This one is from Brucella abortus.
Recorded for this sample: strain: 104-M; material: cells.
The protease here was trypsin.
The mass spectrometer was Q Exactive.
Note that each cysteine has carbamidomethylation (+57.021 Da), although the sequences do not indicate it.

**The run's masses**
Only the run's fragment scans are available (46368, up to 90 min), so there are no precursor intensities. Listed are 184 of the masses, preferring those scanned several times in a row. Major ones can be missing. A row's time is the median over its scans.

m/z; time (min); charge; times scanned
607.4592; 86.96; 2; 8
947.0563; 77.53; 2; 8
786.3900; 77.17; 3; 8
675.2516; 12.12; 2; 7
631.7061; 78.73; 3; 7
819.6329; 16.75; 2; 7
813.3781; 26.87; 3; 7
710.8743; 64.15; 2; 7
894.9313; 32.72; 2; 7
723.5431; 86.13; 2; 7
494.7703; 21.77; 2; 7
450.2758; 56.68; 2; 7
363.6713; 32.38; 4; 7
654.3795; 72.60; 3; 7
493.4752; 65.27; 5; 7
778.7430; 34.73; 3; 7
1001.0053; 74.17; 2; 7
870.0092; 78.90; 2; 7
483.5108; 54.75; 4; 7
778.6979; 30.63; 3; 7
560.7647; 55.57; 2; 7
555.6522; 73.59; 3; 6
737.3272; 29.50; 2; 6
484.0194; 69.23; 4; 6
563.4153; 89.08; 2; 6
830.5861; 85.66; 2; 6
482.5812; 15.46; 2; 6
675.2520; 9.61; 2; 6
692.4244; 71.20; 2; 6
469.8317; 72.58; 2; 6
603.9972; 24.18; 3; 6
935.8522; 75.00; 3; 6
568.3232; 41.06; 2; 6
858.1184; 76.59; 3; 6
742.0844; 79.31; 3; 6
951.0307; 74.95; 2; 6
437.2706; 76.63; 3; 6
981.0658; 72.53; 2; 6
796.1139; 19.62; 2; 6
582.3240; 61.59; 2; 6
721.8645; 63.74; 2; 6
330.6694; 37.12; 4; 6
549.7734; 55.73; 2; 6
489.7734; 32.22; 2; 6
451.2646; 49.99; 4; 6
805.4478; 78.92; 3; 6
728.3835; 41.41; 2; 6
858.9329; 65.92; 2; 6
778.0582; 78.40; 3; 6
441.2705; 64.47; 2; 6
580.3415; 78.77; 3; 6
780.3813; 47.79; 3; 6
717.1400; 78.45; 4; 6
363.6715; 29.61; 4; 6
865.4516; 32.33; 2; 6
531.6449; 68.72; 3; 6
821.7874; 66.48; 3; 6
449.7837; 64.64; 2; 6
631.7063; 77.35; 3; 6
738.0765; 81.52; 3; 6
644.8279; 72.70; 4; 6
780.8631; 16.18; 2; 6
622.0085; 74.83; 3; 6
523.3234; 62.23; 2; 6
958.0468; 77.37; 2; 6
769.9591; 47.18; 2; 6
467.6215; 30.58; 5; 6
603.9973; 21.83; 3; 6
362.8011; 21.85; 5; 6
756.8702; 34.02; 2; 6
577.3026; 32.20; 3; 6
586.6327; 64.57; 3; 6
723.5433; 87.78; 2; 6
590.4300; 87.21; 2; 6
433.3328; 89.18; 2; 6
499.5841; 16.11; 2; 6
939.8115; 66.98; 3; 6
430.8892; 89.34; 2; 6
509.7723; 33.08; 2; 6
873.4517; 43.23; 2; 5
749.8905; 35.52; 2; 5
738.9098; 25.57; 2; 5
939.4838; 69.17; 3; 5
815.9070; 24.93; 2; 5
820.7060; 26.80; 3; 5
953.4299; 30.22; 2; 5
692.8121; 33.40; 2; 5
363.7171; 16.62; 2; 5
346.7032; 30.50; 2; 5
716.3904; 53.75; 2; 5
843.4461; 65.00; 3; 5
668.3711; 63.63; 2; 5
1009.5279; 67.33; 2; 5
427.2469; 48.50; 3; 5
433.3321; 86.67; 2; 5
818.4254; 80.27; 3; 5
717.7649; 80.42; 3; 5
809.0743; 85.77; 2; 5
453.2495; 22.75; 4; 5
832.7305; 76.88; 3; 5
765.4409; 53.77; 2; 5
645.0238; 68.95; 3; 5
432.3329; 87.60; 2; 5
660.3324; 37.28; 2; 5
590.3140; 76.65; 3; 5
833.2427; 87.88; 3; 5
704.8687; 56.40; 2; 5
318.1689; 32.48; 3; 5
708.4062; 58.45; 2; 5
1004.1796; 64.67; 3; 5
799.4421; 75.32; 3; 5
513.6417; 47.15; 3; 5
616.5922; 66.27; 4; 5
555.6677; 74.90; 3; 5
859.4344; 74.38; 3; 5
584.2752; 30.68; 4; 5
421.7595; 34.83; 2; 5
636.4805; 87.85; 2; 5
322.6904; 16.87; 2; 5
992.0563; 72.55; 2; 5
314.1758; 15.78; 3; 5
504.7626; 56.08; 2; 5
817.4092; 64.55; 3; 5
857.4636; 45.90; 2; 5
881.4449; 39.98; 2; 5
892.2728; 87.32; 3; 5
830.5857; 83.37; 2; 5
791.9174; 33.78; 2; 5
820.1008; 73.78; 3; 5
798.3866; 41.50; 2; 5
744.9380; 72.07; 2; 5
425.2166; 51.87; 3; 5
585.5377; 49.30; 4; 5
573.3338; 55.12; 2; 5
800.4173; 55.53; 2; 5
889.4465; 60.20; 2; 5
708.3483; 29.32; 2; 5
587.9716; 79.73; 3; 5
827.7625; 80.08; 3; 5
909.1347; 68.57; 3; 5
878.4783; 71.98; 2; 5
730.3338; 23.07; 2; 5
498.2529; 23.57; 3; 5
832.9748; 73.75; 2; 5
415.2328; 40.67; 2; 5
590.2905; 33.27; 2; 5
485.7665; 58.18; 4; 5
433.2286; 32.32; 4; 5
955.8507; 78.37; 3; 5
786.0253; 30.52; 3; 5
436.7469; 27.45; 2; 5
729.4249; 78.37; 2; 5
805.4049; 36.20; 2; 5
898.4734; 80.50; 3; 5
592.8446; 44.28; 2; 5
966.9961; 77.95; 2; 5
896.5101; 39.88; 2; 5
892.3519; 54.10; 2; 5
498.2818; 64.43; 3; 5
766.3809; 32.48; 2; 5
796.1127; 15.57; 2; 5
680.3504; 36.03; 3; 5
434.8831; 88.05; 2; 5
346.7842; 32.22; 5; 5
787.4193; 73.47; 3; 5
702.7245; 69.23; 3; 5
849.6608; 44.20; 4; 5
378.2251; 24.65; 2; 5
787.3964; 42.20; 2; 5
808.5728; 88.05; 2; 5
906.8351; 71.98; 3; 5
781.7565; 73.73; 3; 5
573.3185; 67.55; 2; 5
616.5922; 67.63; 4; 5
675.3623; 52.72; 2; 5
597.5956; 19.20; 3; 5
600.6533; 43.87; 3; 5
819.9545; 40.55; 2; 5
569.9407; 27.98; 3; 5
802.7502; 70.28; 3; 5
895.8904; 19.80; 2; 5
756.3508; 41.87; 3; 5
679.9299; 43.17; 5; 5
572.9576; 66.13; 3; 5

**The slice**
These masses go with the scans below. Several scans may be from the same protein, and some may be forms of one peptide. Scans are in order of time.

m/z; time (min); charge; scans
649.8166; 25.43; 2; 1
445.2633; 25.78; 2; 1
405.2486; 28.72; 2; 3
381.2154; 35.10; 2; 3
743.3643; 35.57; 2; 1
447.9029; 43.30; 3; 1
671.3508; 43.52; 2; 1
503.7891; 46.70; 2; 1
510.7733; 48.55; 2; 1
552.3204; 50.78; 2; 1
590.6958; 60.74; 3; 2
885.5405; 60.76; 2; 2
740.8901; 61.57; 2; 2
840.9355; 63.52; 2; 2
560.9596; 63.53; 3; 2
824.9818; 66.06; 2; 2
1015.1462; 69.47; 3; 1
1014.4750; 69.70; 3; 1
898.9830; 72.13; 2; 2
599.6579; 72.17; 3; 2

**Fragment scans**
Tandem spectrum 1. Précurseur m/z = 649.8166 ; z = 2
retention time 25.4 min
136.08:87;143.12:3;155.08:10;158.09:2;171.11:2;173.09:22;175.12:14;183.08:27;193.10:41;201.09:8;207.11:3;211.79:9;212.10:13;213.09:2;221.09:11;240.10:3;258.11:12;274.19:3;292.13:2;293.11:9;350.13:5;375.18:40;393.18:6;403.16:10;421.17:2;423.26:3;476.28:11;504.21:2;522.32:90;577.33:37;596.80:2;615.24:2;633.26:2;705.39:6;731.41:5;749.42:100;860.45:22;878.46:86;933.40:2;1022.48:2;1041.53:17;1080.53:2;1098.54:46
Ion assignments: [(136.08, "immonium Y"), (158.09, "y1-17"), (173.09, "a2"), (175.12, "y1"), (183.08, "b2-18"), (193.10, "int GY-28"), (201.09, "b2"), (221.09, "int GY"), (240.10, "b3-18"), (258.11, "b3"), (274.19, "y2"), (292.13, "int AGY"), (293.11, "int YE"), (350.13, "int GYE"), (393.18, "a4"), (403.16, "b4-18"), (421.17, "b4"), (476.28, "y4"), (577.33, "y5"), (731.41, "y7-18"), (749.42, "y7"), (860.45, "y8-18"), (878.46, "y8"), (1041.53, "y9"), (1080.53, "y10-18"), (1098.54, "y10")]
Putative peptide: EAGYETATTTVR
Confidence: very strong
Alternative assignments: none

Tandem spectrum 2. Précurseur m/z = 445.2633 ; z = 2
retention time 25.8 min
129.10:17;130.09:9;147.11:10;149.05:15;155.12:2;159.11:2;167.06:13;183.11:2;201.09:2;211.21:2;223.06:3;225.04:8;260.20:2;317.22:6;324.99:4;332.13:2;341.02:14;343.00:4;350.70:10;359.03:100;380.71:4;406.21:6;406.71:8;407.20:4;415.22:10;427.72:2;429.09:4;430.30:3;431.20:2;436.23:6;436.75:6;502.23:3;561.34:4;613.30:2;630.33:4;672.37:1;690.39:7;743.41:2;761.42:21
Ion assignments: [(129.10, "y1-18"), (130.09, "y1-17"), (147.11, "y1"), (183.11, "b2-17"), (260.20, "y2"), (317.22, "y3"), (332.13, "int AEM"), (430.30, "y4"), (431.20, "int EMLG"), (436.75, "p-17(2+)"), (561.34, "y5"), (613.30, "b6-17"), (630.33, "b6"), (672.37, "y6-18"), (690.39, "y6"), (743.41, "b7"), (761.42, "y7")]
Putative peptide: KAEMLGIK
Confidence: very strong
Alternative assignments: none

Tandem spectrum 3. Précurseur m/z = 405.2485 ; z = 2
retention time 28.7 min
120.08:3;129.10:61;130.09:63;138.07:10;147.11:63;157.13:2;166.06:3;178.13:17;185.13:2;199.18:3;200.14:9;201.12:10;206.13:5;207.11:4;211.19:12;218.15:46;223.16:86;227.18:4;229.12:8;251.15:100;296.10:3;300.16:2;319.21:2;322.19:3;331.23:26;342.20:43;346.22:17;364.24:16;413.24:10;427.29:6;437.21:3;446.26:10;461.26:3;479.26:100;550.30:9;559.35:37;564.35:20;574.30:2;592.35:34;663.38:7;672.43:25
Ion assignments: [(129.10, "y1-18"), (130.09, "y1-17"), (147.11, "y1"), (157.13, "int IA-28"), (185.13, "int IA"), (199.18, "int LI-28"), (200.14, "y2-18"), (201.12, "y2-17"), (218.15, "y2"), (223.16, "a2"), (227.18, "int LI"), (229.12, "int ID"), (251.15, "b2"), (300.16, "int DIA"), (331.23, "y3"), (342.20, "int LID"), (346.22, "b3-18"), (364.24, "b3"), (413.24, "int IDIA"), (446.26, "y4"), (461.26, "b4-18"), (479.26, "b4"), (559.35, "y5"), (564.35, "a5"), (592.35, "b5"), (663.38, "b6"), (672.43, "y6")]
Putative peptide: HLIDIAK
Confidence: very strong
Alternative assignments: none

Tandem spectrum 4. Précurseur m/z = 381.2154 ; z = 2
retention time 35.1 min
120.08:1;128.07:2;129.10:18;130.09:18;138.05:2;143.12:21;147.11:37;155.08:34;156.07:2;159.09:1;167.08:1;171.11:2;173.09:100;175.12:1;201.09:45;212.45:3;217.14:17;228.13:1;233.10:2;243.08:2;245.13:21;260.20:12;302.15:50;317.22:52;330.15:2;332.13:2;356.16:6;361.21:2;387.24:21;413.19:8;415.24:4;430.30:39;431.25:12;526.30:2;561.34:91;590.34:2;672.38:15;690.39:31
Against scan 2, this peptide measures about 128.10 Da lighter. The peaks in common include scan 2's y1, y2, y3, y4, y5 and y6.
Ion assignments: [(129.10, "y1-18"), (130.09, "y1-17"), (143.12, "int LG-28"), (147.11, "y1"), (171.11, "int LG"), (173.09, "a2"), (201.09, "b2"), (217.14, "int ML-28"), (245.13, "int ML"), (260.20, "y2"), (302.15, "int MLG"), (317.22, "y3"), (332.13, "b3"), (415.24, "int MLGI"), (430.30, "y4"), (561.34, "y5"), (672.38, "y6-18"), (690.39, "y6")]
Putative peptide: AEMLGIK
Confidence: very strong
Alternative assignments: none

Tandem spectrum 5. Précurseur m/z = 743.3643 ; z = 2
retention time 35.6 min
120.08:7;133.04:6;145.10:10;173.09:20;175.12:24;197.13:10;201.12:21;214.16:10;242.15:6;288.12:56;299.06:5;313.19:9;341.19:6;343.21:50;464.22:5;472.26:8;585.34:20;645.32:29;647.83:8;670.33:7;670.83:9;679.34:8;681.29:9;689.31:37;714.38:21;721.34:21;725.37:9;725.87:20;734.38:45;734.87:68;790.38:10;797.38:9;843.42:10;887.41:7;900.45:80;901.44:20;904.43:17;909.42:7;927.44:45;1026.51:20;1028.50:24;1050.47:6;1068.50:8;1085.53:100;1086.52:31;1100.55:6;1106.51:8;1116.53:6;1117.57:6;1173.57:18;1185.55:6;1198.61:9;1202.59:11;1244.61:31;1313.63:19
Ion assignments: [(145.10, "a2"), (173.09, "b2"), (175.12, "y1"), (288.12, "b3"), (343.21, "y3"), (472.26, "y4"), (585.34, "y5"), (714.38, "y6"), (843.42, "y7"), (900.45, "y8"), (1028.50, "y9"), (1068.50, "y10-17"), (1085.53, "y10"), (1198.61, "y11"), (1313.63, "y12")]
Putative peptide: TADLGQGEELEPAR
Confidence: very strong
Alternative assignments: none

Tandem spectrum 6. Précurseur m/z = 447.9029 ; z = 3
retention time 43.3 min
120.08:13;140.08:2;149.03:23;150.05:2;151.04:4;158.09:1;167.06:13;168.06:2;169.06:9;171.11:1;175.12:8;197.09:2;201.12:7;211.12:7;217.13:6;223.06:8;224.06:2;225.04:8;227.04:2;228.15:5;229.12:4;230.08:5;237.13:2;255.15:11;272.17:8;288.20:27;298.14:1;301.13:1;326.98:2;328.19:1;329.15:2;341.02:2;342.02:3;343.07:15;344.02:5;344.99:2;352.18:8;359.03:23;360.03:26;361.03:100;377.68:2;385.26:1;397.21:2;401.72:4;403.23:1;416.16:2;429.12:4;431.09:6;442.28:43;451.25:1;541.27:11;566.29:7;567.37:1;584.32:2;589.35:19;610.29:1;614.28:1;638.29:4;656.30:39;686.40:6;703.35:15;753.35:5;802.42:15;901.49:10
Ion assignments: [(120.08, "immonium F"), (158.09, "y1-17"), (175.12, "y1"), (211.12, "b2-17"), (228.15, "b2"), (255.15, "y2-17"), (272.17, "y2"), (385.26, "y3"), (442.28, "y4"), (541.27, "b5"), (589.35, "y5"), (638.29, "b6-18"), (656.30, "b6"), (686.40, "y6"), (753.35, "b7")]
Putative peptide: ARPTDDPFGIPR
Confidence: very strong
Alternative assignments: none

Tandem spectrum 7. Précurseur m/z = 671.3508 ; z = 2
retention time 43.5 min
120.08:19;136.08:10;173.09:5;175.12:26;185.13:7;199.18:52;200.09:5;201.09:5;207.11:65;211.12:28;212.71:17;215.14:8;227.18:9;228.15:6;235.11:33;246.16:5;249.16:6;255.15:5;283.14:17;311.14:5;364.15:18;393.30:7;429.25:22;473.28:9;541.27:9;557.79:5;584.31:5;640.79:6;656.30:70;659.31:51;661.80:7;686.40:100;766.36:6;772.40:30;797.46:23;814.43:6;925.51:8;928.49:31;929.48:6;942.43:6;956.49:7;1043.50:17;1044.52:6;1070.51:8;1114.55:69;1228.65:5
The same neutral mass as scan 6, in a different charge state and at about the same time. The peaks in common include scan 6's b2, b5, b6, y1 and y6.
Ion assignments: [(120.08, "immonium F"), (175.12, "y1"), (228.15, "b2"), (255.15, "y2-17"), (541.27, "b5"), (557.79, "y10(2+)"), (656.30, "b6"), (686.40, "y6"), (1114.55, "y10")]
Putative peptide: ARPTDDPFGIPR
Confidence: strong
Alternative assignments: none

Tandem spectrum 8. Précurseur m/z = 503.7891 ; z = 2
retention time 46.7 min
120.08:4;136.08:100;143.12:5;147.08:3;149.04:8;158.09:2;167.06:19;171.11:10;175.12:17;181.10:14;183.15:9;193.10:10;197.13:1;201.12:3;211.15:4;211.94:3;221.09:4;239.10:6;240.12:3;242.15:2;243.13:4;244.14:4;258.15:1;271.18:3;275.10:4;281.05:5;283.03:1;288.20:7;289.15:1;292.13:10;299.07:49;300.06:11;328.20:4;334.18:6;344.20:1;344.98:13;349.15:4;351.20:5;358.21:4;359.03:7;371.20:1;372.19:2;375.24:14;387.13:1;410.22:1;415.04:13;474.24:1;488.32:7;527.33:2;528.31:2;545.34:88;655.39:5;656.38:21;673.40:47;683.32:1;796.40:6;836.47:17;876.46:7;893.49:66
Ion assignments: [(136.08, "immonium Y"), (143.12, "a2"), (158.09, "y1-17"), (171.11, "b2"), (175.12, "y1"), (193.10, "int GY-28"), (201.12, "int LS"), (221.09, "int GY"), (258.15, "int GLS"), (271.18, "y2-17"), (288.20, "y2"), (292.13, "int YQ"), (328.20, "y6-18(2+)"), (334.18, "b3"), (349.15, "int GYQ"), (358.21, "y3-17"), (375.24, "y3"), (410.22, "y7-17(2+)"), (488.32, "y4"), (527.33, "y5-18"), (545.34, "y5"), (655.39, "y6-18"), (656.38, "y6-17"), (673.40, "y6"), (836.47, "y7"), (876.46, "y8-17"), (893.49, "y8")]
Putative peptide: LGYQGLSLR
Confidence: very strong
Alternative assignments: none

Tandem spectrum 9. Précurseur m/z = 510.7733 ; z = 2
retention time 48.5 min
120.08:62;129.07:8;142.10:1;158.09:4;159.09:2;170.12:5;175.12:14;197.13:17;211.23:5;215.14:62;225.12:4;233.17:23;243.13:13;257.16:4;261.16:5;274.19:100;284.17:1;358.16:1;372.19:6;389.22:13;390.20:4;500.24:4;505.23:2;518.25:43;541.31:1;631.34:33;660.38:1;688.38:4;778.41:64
Ion assignments: [(120.08, "immonium F"), (158.09, "y1-17"), (175.12, "y1"), (215.14, "a2"), (225.12, "b2-18"), (233.17, "int IF-28"), (243.13, "b2"), (257.16, "y2-17"), (261.16, "int IF"), (274.19, "y2"), (358.16, "int IED"), (372.19, "b3-18"), (389.22, "y3"), (390.20, "b3"), (500.24, "y4-18"), (505.23, "int FIED"), (518.25, "y4"), (631.34, "y5"), (778.41, "y6")]
Putative peptide: EIFIEDVR
Confidence: very strong
Alternative assignments: none

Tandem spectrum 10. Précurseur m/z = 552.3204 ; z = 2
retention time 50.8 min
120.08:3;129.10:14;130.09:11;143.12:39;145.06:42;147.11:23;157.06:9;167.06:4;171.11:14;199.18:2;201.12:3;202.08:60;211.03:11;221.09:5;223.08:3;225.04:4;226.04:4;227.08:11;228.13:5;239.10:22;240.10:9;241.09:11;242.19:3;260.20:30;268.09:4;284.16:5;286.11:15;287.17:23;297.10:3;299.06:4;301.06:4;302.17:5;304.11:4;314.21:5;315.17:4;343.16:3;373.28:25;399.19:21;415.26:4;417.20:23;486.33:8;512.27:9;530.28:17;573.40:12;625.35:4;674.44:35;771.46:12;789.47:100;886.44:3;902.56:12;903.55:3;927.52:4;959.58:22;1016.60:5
Ion assignments: [(129.10, "y1-18"), (130.09, "y1-17"), (143.12, "int GL-28"), (145.06, "b2"), (147.11, "y1"), (171.11, "int GL"), (201.12, "int SI"), (202.08, "b3"), (228.13, "int GGL"), (242.19, "y2-18"), (260.20, "y2"), (284.16, "int TSI-18"), (287.17, "a4"), (302.17, "int TSI"), (304.11, "int DTS"), (314.21, "int SII"), (315.17, "b4"), (343.16, "int GGLD"), (373.28, "y3"), (417.20, "int LDTS"), (573.40, "y5"), (674.44, "y6"), (771.46, "y7-18"), (789.47, "y7"), (902.56, "y8"), (959.58, "y9"), (1016.60, "y10")]
Putative peptide: SGGLDTSIILK
Confidence: very strong
Alternative assignments: none

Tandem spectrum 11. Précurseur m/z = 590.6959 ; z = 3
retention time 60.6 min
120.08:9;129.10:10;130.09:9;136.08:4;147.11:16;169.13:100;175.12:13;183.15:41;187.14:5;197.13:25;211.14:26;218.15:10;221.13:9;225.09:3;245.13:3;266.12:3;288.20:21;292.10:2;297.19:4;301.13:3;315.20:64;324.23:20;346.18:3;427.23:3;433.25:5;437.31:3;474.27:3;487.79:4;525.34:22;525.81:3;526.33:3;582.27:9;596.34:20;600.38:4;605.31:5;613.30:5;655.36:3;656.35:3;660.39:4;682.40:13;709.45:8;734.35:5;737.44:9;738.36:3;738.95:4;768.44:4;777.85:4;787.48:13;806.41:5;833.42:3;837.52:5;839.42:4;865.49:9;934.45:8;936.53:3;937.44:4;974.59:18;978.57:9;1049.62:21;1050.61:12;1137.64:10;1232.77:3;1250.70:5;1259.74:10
Ion assignments: [(129.10, "y1-18"), (130.09, "y1-17"), (136.08, "immonium Y"), (147.11, "y1"), (169.13, "a2"), (183.15, "int PI-28"), (197.13, "b2"), (211.14, "int PI"), (218.15, "y2"), (266.12, "int HQ"), (297.19, "y3-18"), (301.13, "int YH"), (315.20, "y3"), (324.23, "int PIL"), (437.31, "int PILL"), (487.79, "y9(2+)"), (525.34, "y5"), (600.38, "int PILLY"), (682.40, "y12(2+)"), (709.45, "y7"), (737.44, "int PILLYH"), (738.95, "y13(2+)"), (768.44, "b14-17(2+)"), (787.48, "y14(2+)"), (837.52, "y8"), (974.59, "y9"), (1137.64, "y10"), (1250.70, "y11")]
Putative peptide: PVPILLYHQIAPLPAK
Confidence: very strong
Alternative assignments: none

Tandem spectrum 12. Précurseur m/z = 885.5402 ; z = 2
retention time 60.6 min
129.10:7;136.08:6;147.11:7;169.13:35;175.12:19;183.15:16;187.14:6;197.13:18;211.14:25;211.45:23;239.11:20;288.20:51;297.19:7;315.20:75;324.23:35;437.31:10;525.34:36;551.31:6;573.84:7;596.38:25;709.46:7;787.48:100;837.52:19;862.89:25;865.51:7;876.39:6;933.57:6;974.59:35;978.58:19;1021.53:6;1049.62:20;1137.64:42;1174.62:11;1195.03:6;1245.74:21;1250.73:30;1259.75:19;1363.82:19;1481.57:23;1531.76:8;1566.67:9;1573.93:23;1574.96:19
The same neutral mass as scan 11, in a different charge state and at about the same time. Recurring here: scan 11's y3, y5, y7, y8, y9, y10, y11 and y14(2+).
Ion assignments: [(129.10, "y1-18"), (136.08, "immonium Y"), (147.11, "y1"), (169.13, "a2"), (183.15, "int PI-28"), (197.13, "b2"), (211.14, "int PI"), (297.19, "y3-18"), (315.20, "y3"), (324.23, "int PIL"), (437.31, "int PILL"), (525.34, "y5"), (596.38, "y6"), (709.46, "y7"), (787.48, "y14(2+)"), (837.52, "y8"), (933.57, "b8"), (974.59, "y9"), (1137.64, "y10"), (1245.74, "b11"), (1250.73, "y11"), (1363.82, "y12"), (1573.93, "y14")]
Putative peptide: PVPILLYHQIAPLPAK
Confidence: very strong
Alternative assignments: none

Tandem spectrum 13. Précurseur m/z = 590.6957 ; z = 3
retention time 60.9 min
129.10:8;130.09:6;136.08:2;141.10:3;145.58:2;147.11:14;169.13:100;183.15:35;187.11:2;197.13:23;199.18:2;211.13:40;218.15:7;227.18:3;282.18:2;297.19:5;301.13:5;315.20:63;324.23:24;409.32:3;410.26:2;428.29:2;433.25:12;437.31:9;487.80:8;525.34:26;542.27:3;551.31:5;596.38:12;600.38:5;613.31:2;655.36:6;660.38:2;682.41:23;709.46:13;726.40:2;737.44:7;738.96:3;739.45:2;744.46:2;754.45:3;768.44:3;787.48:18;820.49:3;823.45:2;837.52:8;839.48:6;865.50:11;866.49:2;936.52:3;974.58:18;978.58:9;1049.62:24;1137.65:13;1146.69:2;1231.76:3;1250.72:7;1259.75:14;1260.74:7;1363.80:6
Same neutral mass as scan 12, in a different charge state and at about the same time. Recurring here: scan 12's y6, y7, y8, y9, y10, y11, y12 and y14(2+).
Ion assignments: [(129.10, "y1-18"), (130.09, "y1-17"), (136.08, "immonium Y"), (147.11, "y1"), (169.13, "a2"), (197.13, "b2"), (199.18, "int IL-28"), (218.15, "y2"), (227.18, "int IL"), (282.18, "int IAP"), (297.19, "y3-18"), (301.13, "int YH"), (315.20, "y3"), (324.23, "int PIL"), (428.29, "y4"), (437.31, "int PILL"), (487.80, "y9(2+)"), (525.34, "y5"), (542.27, "int LYHQ"), (596.38, "y6"), (600.38, "int PILLY"), (682.41, "y12(2+)"), (709.46, "y7"), (738.96, "y13(2+)"), (768.44, "b14-17(2+)"), (787.48, "y14(2+)"), (820.49, "y8-17"), (837.52, "y8"), (974.58, "y9"), (1137.65, "y10"), (1250.72, "y11"), (1363.80, "y12")]
Putative peptide: PVPILLYHQIAPLPAK
Confidence: very strong
Alternative assignments: none

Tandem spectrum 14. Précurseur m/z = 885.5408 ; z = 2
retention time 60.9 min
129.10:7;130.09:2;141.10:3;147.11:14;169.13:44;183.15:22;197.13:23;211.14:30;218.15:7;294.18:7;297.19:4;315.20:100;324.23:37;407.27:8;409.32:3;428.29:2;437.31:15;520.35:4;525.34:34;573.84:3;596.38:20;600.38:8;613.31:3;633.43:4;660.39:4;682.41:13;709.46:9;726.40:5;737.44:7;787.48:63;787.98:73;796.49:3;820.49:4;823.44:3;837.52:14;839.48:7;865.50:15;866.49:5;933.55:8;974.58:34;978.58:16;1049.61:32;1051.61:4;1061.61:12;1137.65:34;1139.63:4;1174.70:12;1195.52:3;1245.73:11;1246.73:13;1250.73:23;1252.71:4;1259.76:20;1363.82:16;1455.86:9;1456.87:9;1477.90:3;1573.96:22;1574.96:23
The same neutral mass as scan 11, at another charge and at about the same time. The peaks in common include that scan's y5, y7, y8, y9, y10, y11, y12(2+) and y14(2+).
Ion assignments: [(129.10, "y1-18"), (130.09, "y1-17"), (147.11, "y1"), (183.15, "int PI-28"), (197.13, "b2"), (211.14, "int PI"), (218.15, "y2"), (294.18, "b3"), (297.19, "y3-18"), (315.20, "y3"), (324.23, "int PIL"), (407.27, "b4"), (428.29, "y4"), (437.31, "int PILL"), (520.35, "b5"), (525.34, "y5"), (596.38, "y6"), (600.38, "int PILLY"), (633.43, "b6"), (682.41, "y12(2+)"), (709.46, "y7"), (737.44, "int PILLYH"), (787.48, "y14(2+)"), (787.98, "y14(2+) 13C"), (796.49, "b7"), (820.49, "y8-17"), (837.52, "y8"), (933.55, "b8"), (974.58, "y9"), (1061.61, "b9"), (1137.65, "y10"), (1174.70, "b10"), (1245.73, "b11"), (1246.73, "b11 13C"), (1250.73, "y11"), (1363.82, "y12"), (1455.86, "b13"), (1456.87, "b13 13C"), (1573.96, "y14"), (1574.96, "y14 13C")]
Putative peptide: PVPILLYHQIAPLPAK
Confidence: very strong
Alternative assignments: none

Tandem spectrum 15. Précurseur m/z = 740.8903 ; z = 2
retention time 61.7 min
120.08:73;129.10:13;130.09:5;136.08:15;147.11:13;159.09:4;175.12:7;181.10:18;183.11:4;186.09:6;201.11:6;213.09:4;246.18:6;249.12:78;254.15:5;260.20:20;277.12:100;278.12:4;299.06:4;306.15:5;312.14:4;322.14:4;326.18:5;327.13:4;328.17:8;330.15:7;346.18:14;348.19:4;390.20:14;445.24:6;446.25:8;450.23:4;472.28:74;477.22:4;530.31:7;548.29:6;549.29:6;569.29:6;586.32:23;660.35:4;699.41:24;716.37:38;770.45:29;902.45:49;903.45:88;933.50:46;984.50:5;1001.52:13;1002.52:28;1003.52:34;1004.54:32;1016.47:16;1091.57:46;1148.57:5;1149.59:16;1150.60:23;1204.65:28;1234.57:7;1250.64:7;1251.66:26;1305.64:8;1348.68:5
Ion assignments: [(120.08, "immonium F"), (129.10, "y1-18"), (130.09, "y1-17"), (136.08, "immonium Y"), (147.11, "y1"), (213.09, "int PD"), (249.12, "a2"), (260.20, "y2"), (277.12, "b2"), (306.15, "int AYA"), (327.13, "int NPD"), (348.19, "int YAL"), (390.20, "b3"), (472.28, "y4"), (569.29, "y5-17"), (586.32, "y5"), (699.41, "y6"), (770.45, "y7"), (933.50, "y8"), (1004.54, "y9"), (1091.57, "y10"), (1204.65, "y11")]
Putative peptide: FELSAYALNPDIK
Confidence: very strong
Alternative assignments: none

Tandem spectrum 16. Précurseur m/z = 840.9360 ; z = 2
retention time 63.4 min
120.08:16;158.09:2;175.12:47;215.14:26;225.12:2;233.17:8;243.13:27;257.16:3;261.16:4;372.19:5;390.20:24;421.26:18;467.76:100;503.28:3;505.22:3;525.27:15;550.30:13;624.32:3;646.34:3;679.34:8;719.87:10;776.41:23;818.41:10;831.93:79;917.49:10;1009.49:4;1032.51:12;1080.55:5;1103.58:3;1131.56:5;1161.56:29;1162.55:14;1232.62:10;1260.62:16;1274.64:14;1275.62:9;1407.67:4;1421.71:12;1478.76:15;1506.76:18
Relative to scan 9, this peptide measures about 660.33 Da heavier. Recurring here: scan 9's b2, b3 and y1.
Ion assignments: [(120.08, "immonium F"), (158.09, "y1-17"), (175.12, "y1"), (215.14, "a2"), (225.12, "b2-18"), (233.17, "int IF-28"), (243.13, "b2"), (257.16, "y2-17"), (261.16, "int IF"), (372.19, "b3-18"), (390.20, "b3"), (421.26, "y3"), (467.76, "y7(2+)"), (503.28, "b4"), (525.27, "y8(2+)"), (550.30, "y4"), (646.34, "y10(2+)"), (679.34, "y5"), (719.87, "y11(2+)"), (776.41, "y12(2+)"), (818.41, "y6-17"), (831.93, "p-18(2+)"), (917.49, "y7-17"), (1032.51, "y8-17"), (1131.56, "b9"), (1161.56, "y9-17"), (1232.62, "a10"), (1260.62, "b10"), (1274.64, "y10-17"), (1407.67, "b11"), (1421.71, "y11-17"), (1478.76, "a12"), (1506.76, "b12")]
Putative peptide: EIFIEDVREEFVR
Confidence: very strong
Alternative assignments: none

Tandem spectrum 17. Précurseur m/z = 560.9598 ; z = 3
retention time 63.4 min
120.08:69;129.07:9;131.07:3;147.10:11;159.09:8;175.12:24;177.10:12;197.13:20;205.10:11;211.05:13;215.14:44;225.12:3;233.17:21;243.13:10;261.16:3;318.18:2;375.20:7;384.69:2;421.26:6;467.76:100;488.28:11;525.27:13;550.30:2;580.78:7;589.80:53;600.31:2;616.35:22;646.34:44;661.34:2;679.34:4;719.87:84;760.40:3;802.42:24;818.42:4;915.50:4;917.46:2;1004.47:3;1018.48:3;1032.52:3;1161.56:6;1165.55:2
Same neutral mass as scan 16, at another charge and at about the same time. Shared peaks include that scan's y1, y3, y4, y5, y7(2+), y8(2+), y10(2+) and y11(2+).
Ion assignments: [(120.08, "immonium F"), (175.12, "y1"), (215.14, "a2"), (225.12, "b2-18"), (233.17, "int IF-28"), (243.13, "b2"), (261.16, "int IF"), (421.26, "y3"), (467.76, "y7(2+)"), (525.27, "y8(2+)"), (550.30, "y4"), (580.78, "y9-18(2+)"), (589.80, "y9(2+)"), (646.34, "y10(2+)"), (661.34, "y5-18"), (679.34, "y5"), (719.87, "y11(2+)"), (818.42, "y6-17"), (1032.52, "y8-17"), (1161.56, "y9-17")]
Putative peptide: EIFIEDVREEFVR
Confidence: very strong
Alternative assignments: none

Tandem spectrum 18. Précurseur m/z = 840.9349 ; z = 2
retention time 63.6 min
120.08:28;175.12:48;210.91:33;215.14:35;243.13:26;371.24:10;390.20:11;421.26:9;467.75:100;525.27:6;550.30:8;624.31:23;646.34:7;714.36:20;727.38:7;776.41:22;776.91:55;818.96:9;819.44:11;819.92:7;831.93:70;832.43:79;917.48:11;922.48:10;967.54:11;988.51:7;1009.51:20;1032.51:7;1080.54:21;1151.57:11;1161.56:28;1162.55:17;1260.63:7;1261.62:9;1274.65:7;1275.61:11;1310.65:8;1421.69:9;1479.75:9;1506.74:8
Same precursor as scan 16 and at about the same time. Recurring here: scan 16's b12, y1, y3, y4, y7(2+), y8(2+), y10(2+) and y12(2+).
Ion assignments: [(120.08, "immonium F"), (175.12, "y1"), (215.14, "a2"), (243.13, "b2"), (390.20, "b3"), (421.26, "y3"), (467.75, "y7(2+)"), (525.27, "y8(2+)"), (550.30, "y4"), (646.34, "y10(2+)"), (776.41, "y12(2+)"), (831.93, "p-18(2+)"), (832.43, "p-17(2+)"), (917.48, "y7-17"), (1032.51, "y8-17"), (1161.56, "y9-17"), (1260.63, "b10"), (1274.65, "y10-17"), (1421.69, "y11-17"), (1506.74, "b12")]
Putative peptide: EIFIEDVREEFVR
Confidence: very strong
Alternative assignments: none

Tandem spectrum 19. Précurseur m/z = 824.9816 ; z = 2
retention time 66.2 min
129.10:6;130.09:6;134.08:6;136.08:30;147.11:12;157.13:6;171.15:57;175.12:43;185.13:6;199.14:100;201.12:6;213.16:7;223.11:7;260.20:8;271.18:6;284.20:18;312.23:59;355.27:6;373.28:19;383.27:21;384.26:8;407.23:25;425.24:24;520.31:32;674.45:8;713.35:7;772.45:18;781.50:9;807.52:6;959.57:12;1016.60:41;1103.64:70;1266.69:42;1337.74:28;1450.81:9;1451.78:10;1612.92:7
Against scan 10, the neutral mass is about 545.32 Da heavier. The peaks in common include that scan's y1, y2, y3, y6, y9 and y10.
Ion assignments: [(129.10, "y1-18"), (130.09, "y1-17"), (136.08, "immonium Y"), (147.11, "y1"), (157.13, "int LA-28"), (171.15, "a2"), (185.13, "int LA"), (199.14, "b2"), (201.12, "int SI"), (213.16, "int VL"), (260.20, "y2"), (284.20, "int VLA"), (312.23, "b3"), (373.28, "y3"), (383.27, "b4"), (674.45, "y6"), (772.45, "y7-17"), (959.57, "y9"), (1016.60, "y10"), (1103.64, "y11"), (1266.69, "y12"), (1337.74, "y13"), (1450.81, "y14")]
Putative peptide: VVLAYSGGLDTSIILK
Confidence: very strong
Alternative assignments: none

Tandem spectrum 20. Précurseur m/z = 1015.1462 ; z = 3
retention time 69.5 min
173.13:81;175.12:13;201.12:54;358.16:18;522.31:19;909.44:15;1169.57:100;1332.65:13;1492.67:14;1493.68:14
Ion assignments: [(173.13, "a2"), (175.12, "y1"), (201.12, "b2"), (358.16, "int LED"), (522.31, "y4"), (1169.57, "y10"), (1492.67, "y12"), (1493.68, "y12 13C")]
Putative peptide: TVLEDMLGTQVTNFCYPYGDNTPIHR isolated at M+2
Confidence: strong
Alternative assignments: none

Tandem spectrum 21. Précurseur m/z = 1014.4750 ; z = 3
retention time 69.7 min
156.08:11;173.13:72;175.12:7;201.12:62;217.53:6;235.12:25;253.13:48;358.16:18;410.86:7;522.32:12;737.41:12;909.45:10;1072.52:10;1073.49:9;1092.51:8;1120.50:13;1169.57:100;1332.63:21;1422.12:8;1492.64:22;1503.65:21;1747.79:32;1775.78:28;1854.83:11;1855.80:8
Ion assignments: [(173.13, "a2"), (175.12, "y1"), (201.12, "b2"), (358.16, "int LED"), (522.32, "y4"), (737.41, "y6"), (909.45, "y8"), (1072.52, "y9"), (1169.57, "y10"), (1332.63, "y11"), (1854.83, "y15")]
Putative peptide: TVLEDMLGTQVTNFCYPYGDNTPIHR
Confidence: strong
Alternative assignments: none

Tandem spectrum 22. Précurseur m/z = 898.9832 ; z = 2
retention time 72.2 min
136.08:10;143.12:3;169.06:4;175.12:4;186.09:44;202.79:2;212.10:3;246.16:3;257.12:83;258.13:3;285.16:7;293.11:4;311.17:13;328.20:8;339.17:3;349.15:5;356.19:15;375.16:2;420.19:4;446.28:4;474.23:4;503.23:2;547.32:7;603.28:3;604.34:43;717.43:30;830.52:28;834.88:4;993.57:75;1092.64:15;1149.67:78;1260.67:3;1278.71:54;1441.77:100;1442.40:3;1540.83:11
Ion assignments: [(136.08, "immonium Y"), (169.06, "b2-17"), (175.12, "y1"), (186.09, "b2"), (246.16, "y2"), (257.12, "b3"), (285.16, "int NAV"), (293.11, "int YE"), (328.20, "a4"), (339.17, "b4-17"), (356.19, "b4"), (446.28, "y4"), (547.32, "y5"), (604.34, "y6"), (717.43, "y7"), (830.52, "y8"), (993.57, "y9"), (1092.64, "y10"), (1149.67, "y11"), (1278.71, "y12"), (1441.77, "y13"), (1540.83, "y14")]
Putative peptide: ANAVYEGVYLLGTSIAR
Confidence: very strong
Alternative assignments: none

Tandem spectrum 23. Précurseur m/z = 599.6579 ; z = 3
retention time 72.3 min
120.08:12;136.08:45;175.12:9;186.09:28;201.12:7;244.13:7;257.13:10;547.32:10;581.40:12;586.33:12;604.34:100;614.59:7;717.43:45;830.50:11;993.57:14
The same neutral mass as scan 22, in a different charge state and at about the same time. Shared peaks include that scan's b2, b3, y1, y5, y6, y7, y8 and y9.
Ion assignments: [(136.08, "immonium Y"), (175.12, "y1"), (186.09, "b2"), (201.12, "int SI"), (257.13, "b3"), (547.32, "y5"), (586.33, "y6-18"), (604.34, "y6"), (717.43, "y7"), (830.50, "y8"), (993.57, "y9")]
Putative peptide: ANAVYEGVYLLGTSIAR
Confidence: very strong
Alternative assignments: none

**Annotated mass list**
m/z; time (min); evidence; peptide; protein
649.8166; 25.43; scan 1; EAGYETATTTVR; Chitooligosaccharide deacetylase (Q57F38)
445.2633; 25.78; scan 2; KAEMLGIK; argG
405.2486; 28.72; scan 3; HLIDIAK; argG
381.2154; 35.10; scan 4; AEMLGIK; argG
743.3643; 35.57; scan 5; TADLGQGEELEPAR; argG
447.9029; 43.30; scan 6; ARPTDDPFGIPR; Chitooligosaccharide deacetylase (Q57F38)
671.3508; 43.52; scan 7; ARPTDDPFGIPR; Chitooligosaccharide deacetylase (Q57F38)
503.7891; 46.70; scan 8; LGYQGLSLR; Chitooligosaccharide deacetylase (Q57F38)
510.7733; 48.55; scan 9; EIFIEDVR; argG
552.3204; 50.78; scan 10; SGGLDTSIILK; argG
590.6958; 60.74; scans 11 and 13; PVPILLYHQIAPLPAK; Chitooligosaccharide deacetylase (Q57F38)
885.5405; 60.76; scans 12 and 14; PVPILLYHQIAPLPAK; Chitooligosaccharide deacetylase (Q57F38)
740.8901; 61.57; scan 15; FELSAYALNPDIK; argG
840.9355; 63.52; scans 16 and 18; EIFIEDVREEFVR; argG
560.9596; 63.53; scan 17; EIFIEDVREEFVR; argG
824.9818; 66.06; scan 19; VVLAYSGGLDTSIILK; argG
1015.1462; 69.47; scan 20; TVLEDMLGTQVTNFCYPYGDNTPIHR isolated at M+2; Chitooligosaccharide deacetylase (Q57F38)
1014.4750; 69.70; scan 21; TVLEDMLGTQVTNFCYPYGDNTPIHR; Chitooligosaccharide deacetylase (Q57F38)
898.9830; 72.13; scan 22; ANAVYEGVYLLGTSIAR; argG
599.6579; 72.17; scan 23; ANAVYEGVYLLGTSIAR; argG

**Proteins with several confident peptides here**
- Scans 1, 6, 7, 8, 11, 12, 13, 14, 20 and 21: 5 peptides of Chitooligosaccharide deacetylase (BruAb1_0346, Q57F38). These scans cover residues 2-17, 41-49, 159-184, 189-200 and 203-214 of its 233 residues.
- Scans 2, 3, 4, 5, 9, 10, 15, 16, 17, 18, 19, 22 and 23: 10 peptides of Argininosuccinate synthase (argG, Q57FU2). These scans cover residues 10-25, 39-52, 54-74, 83-99, 105-111 and 132-144 of its 406 residues.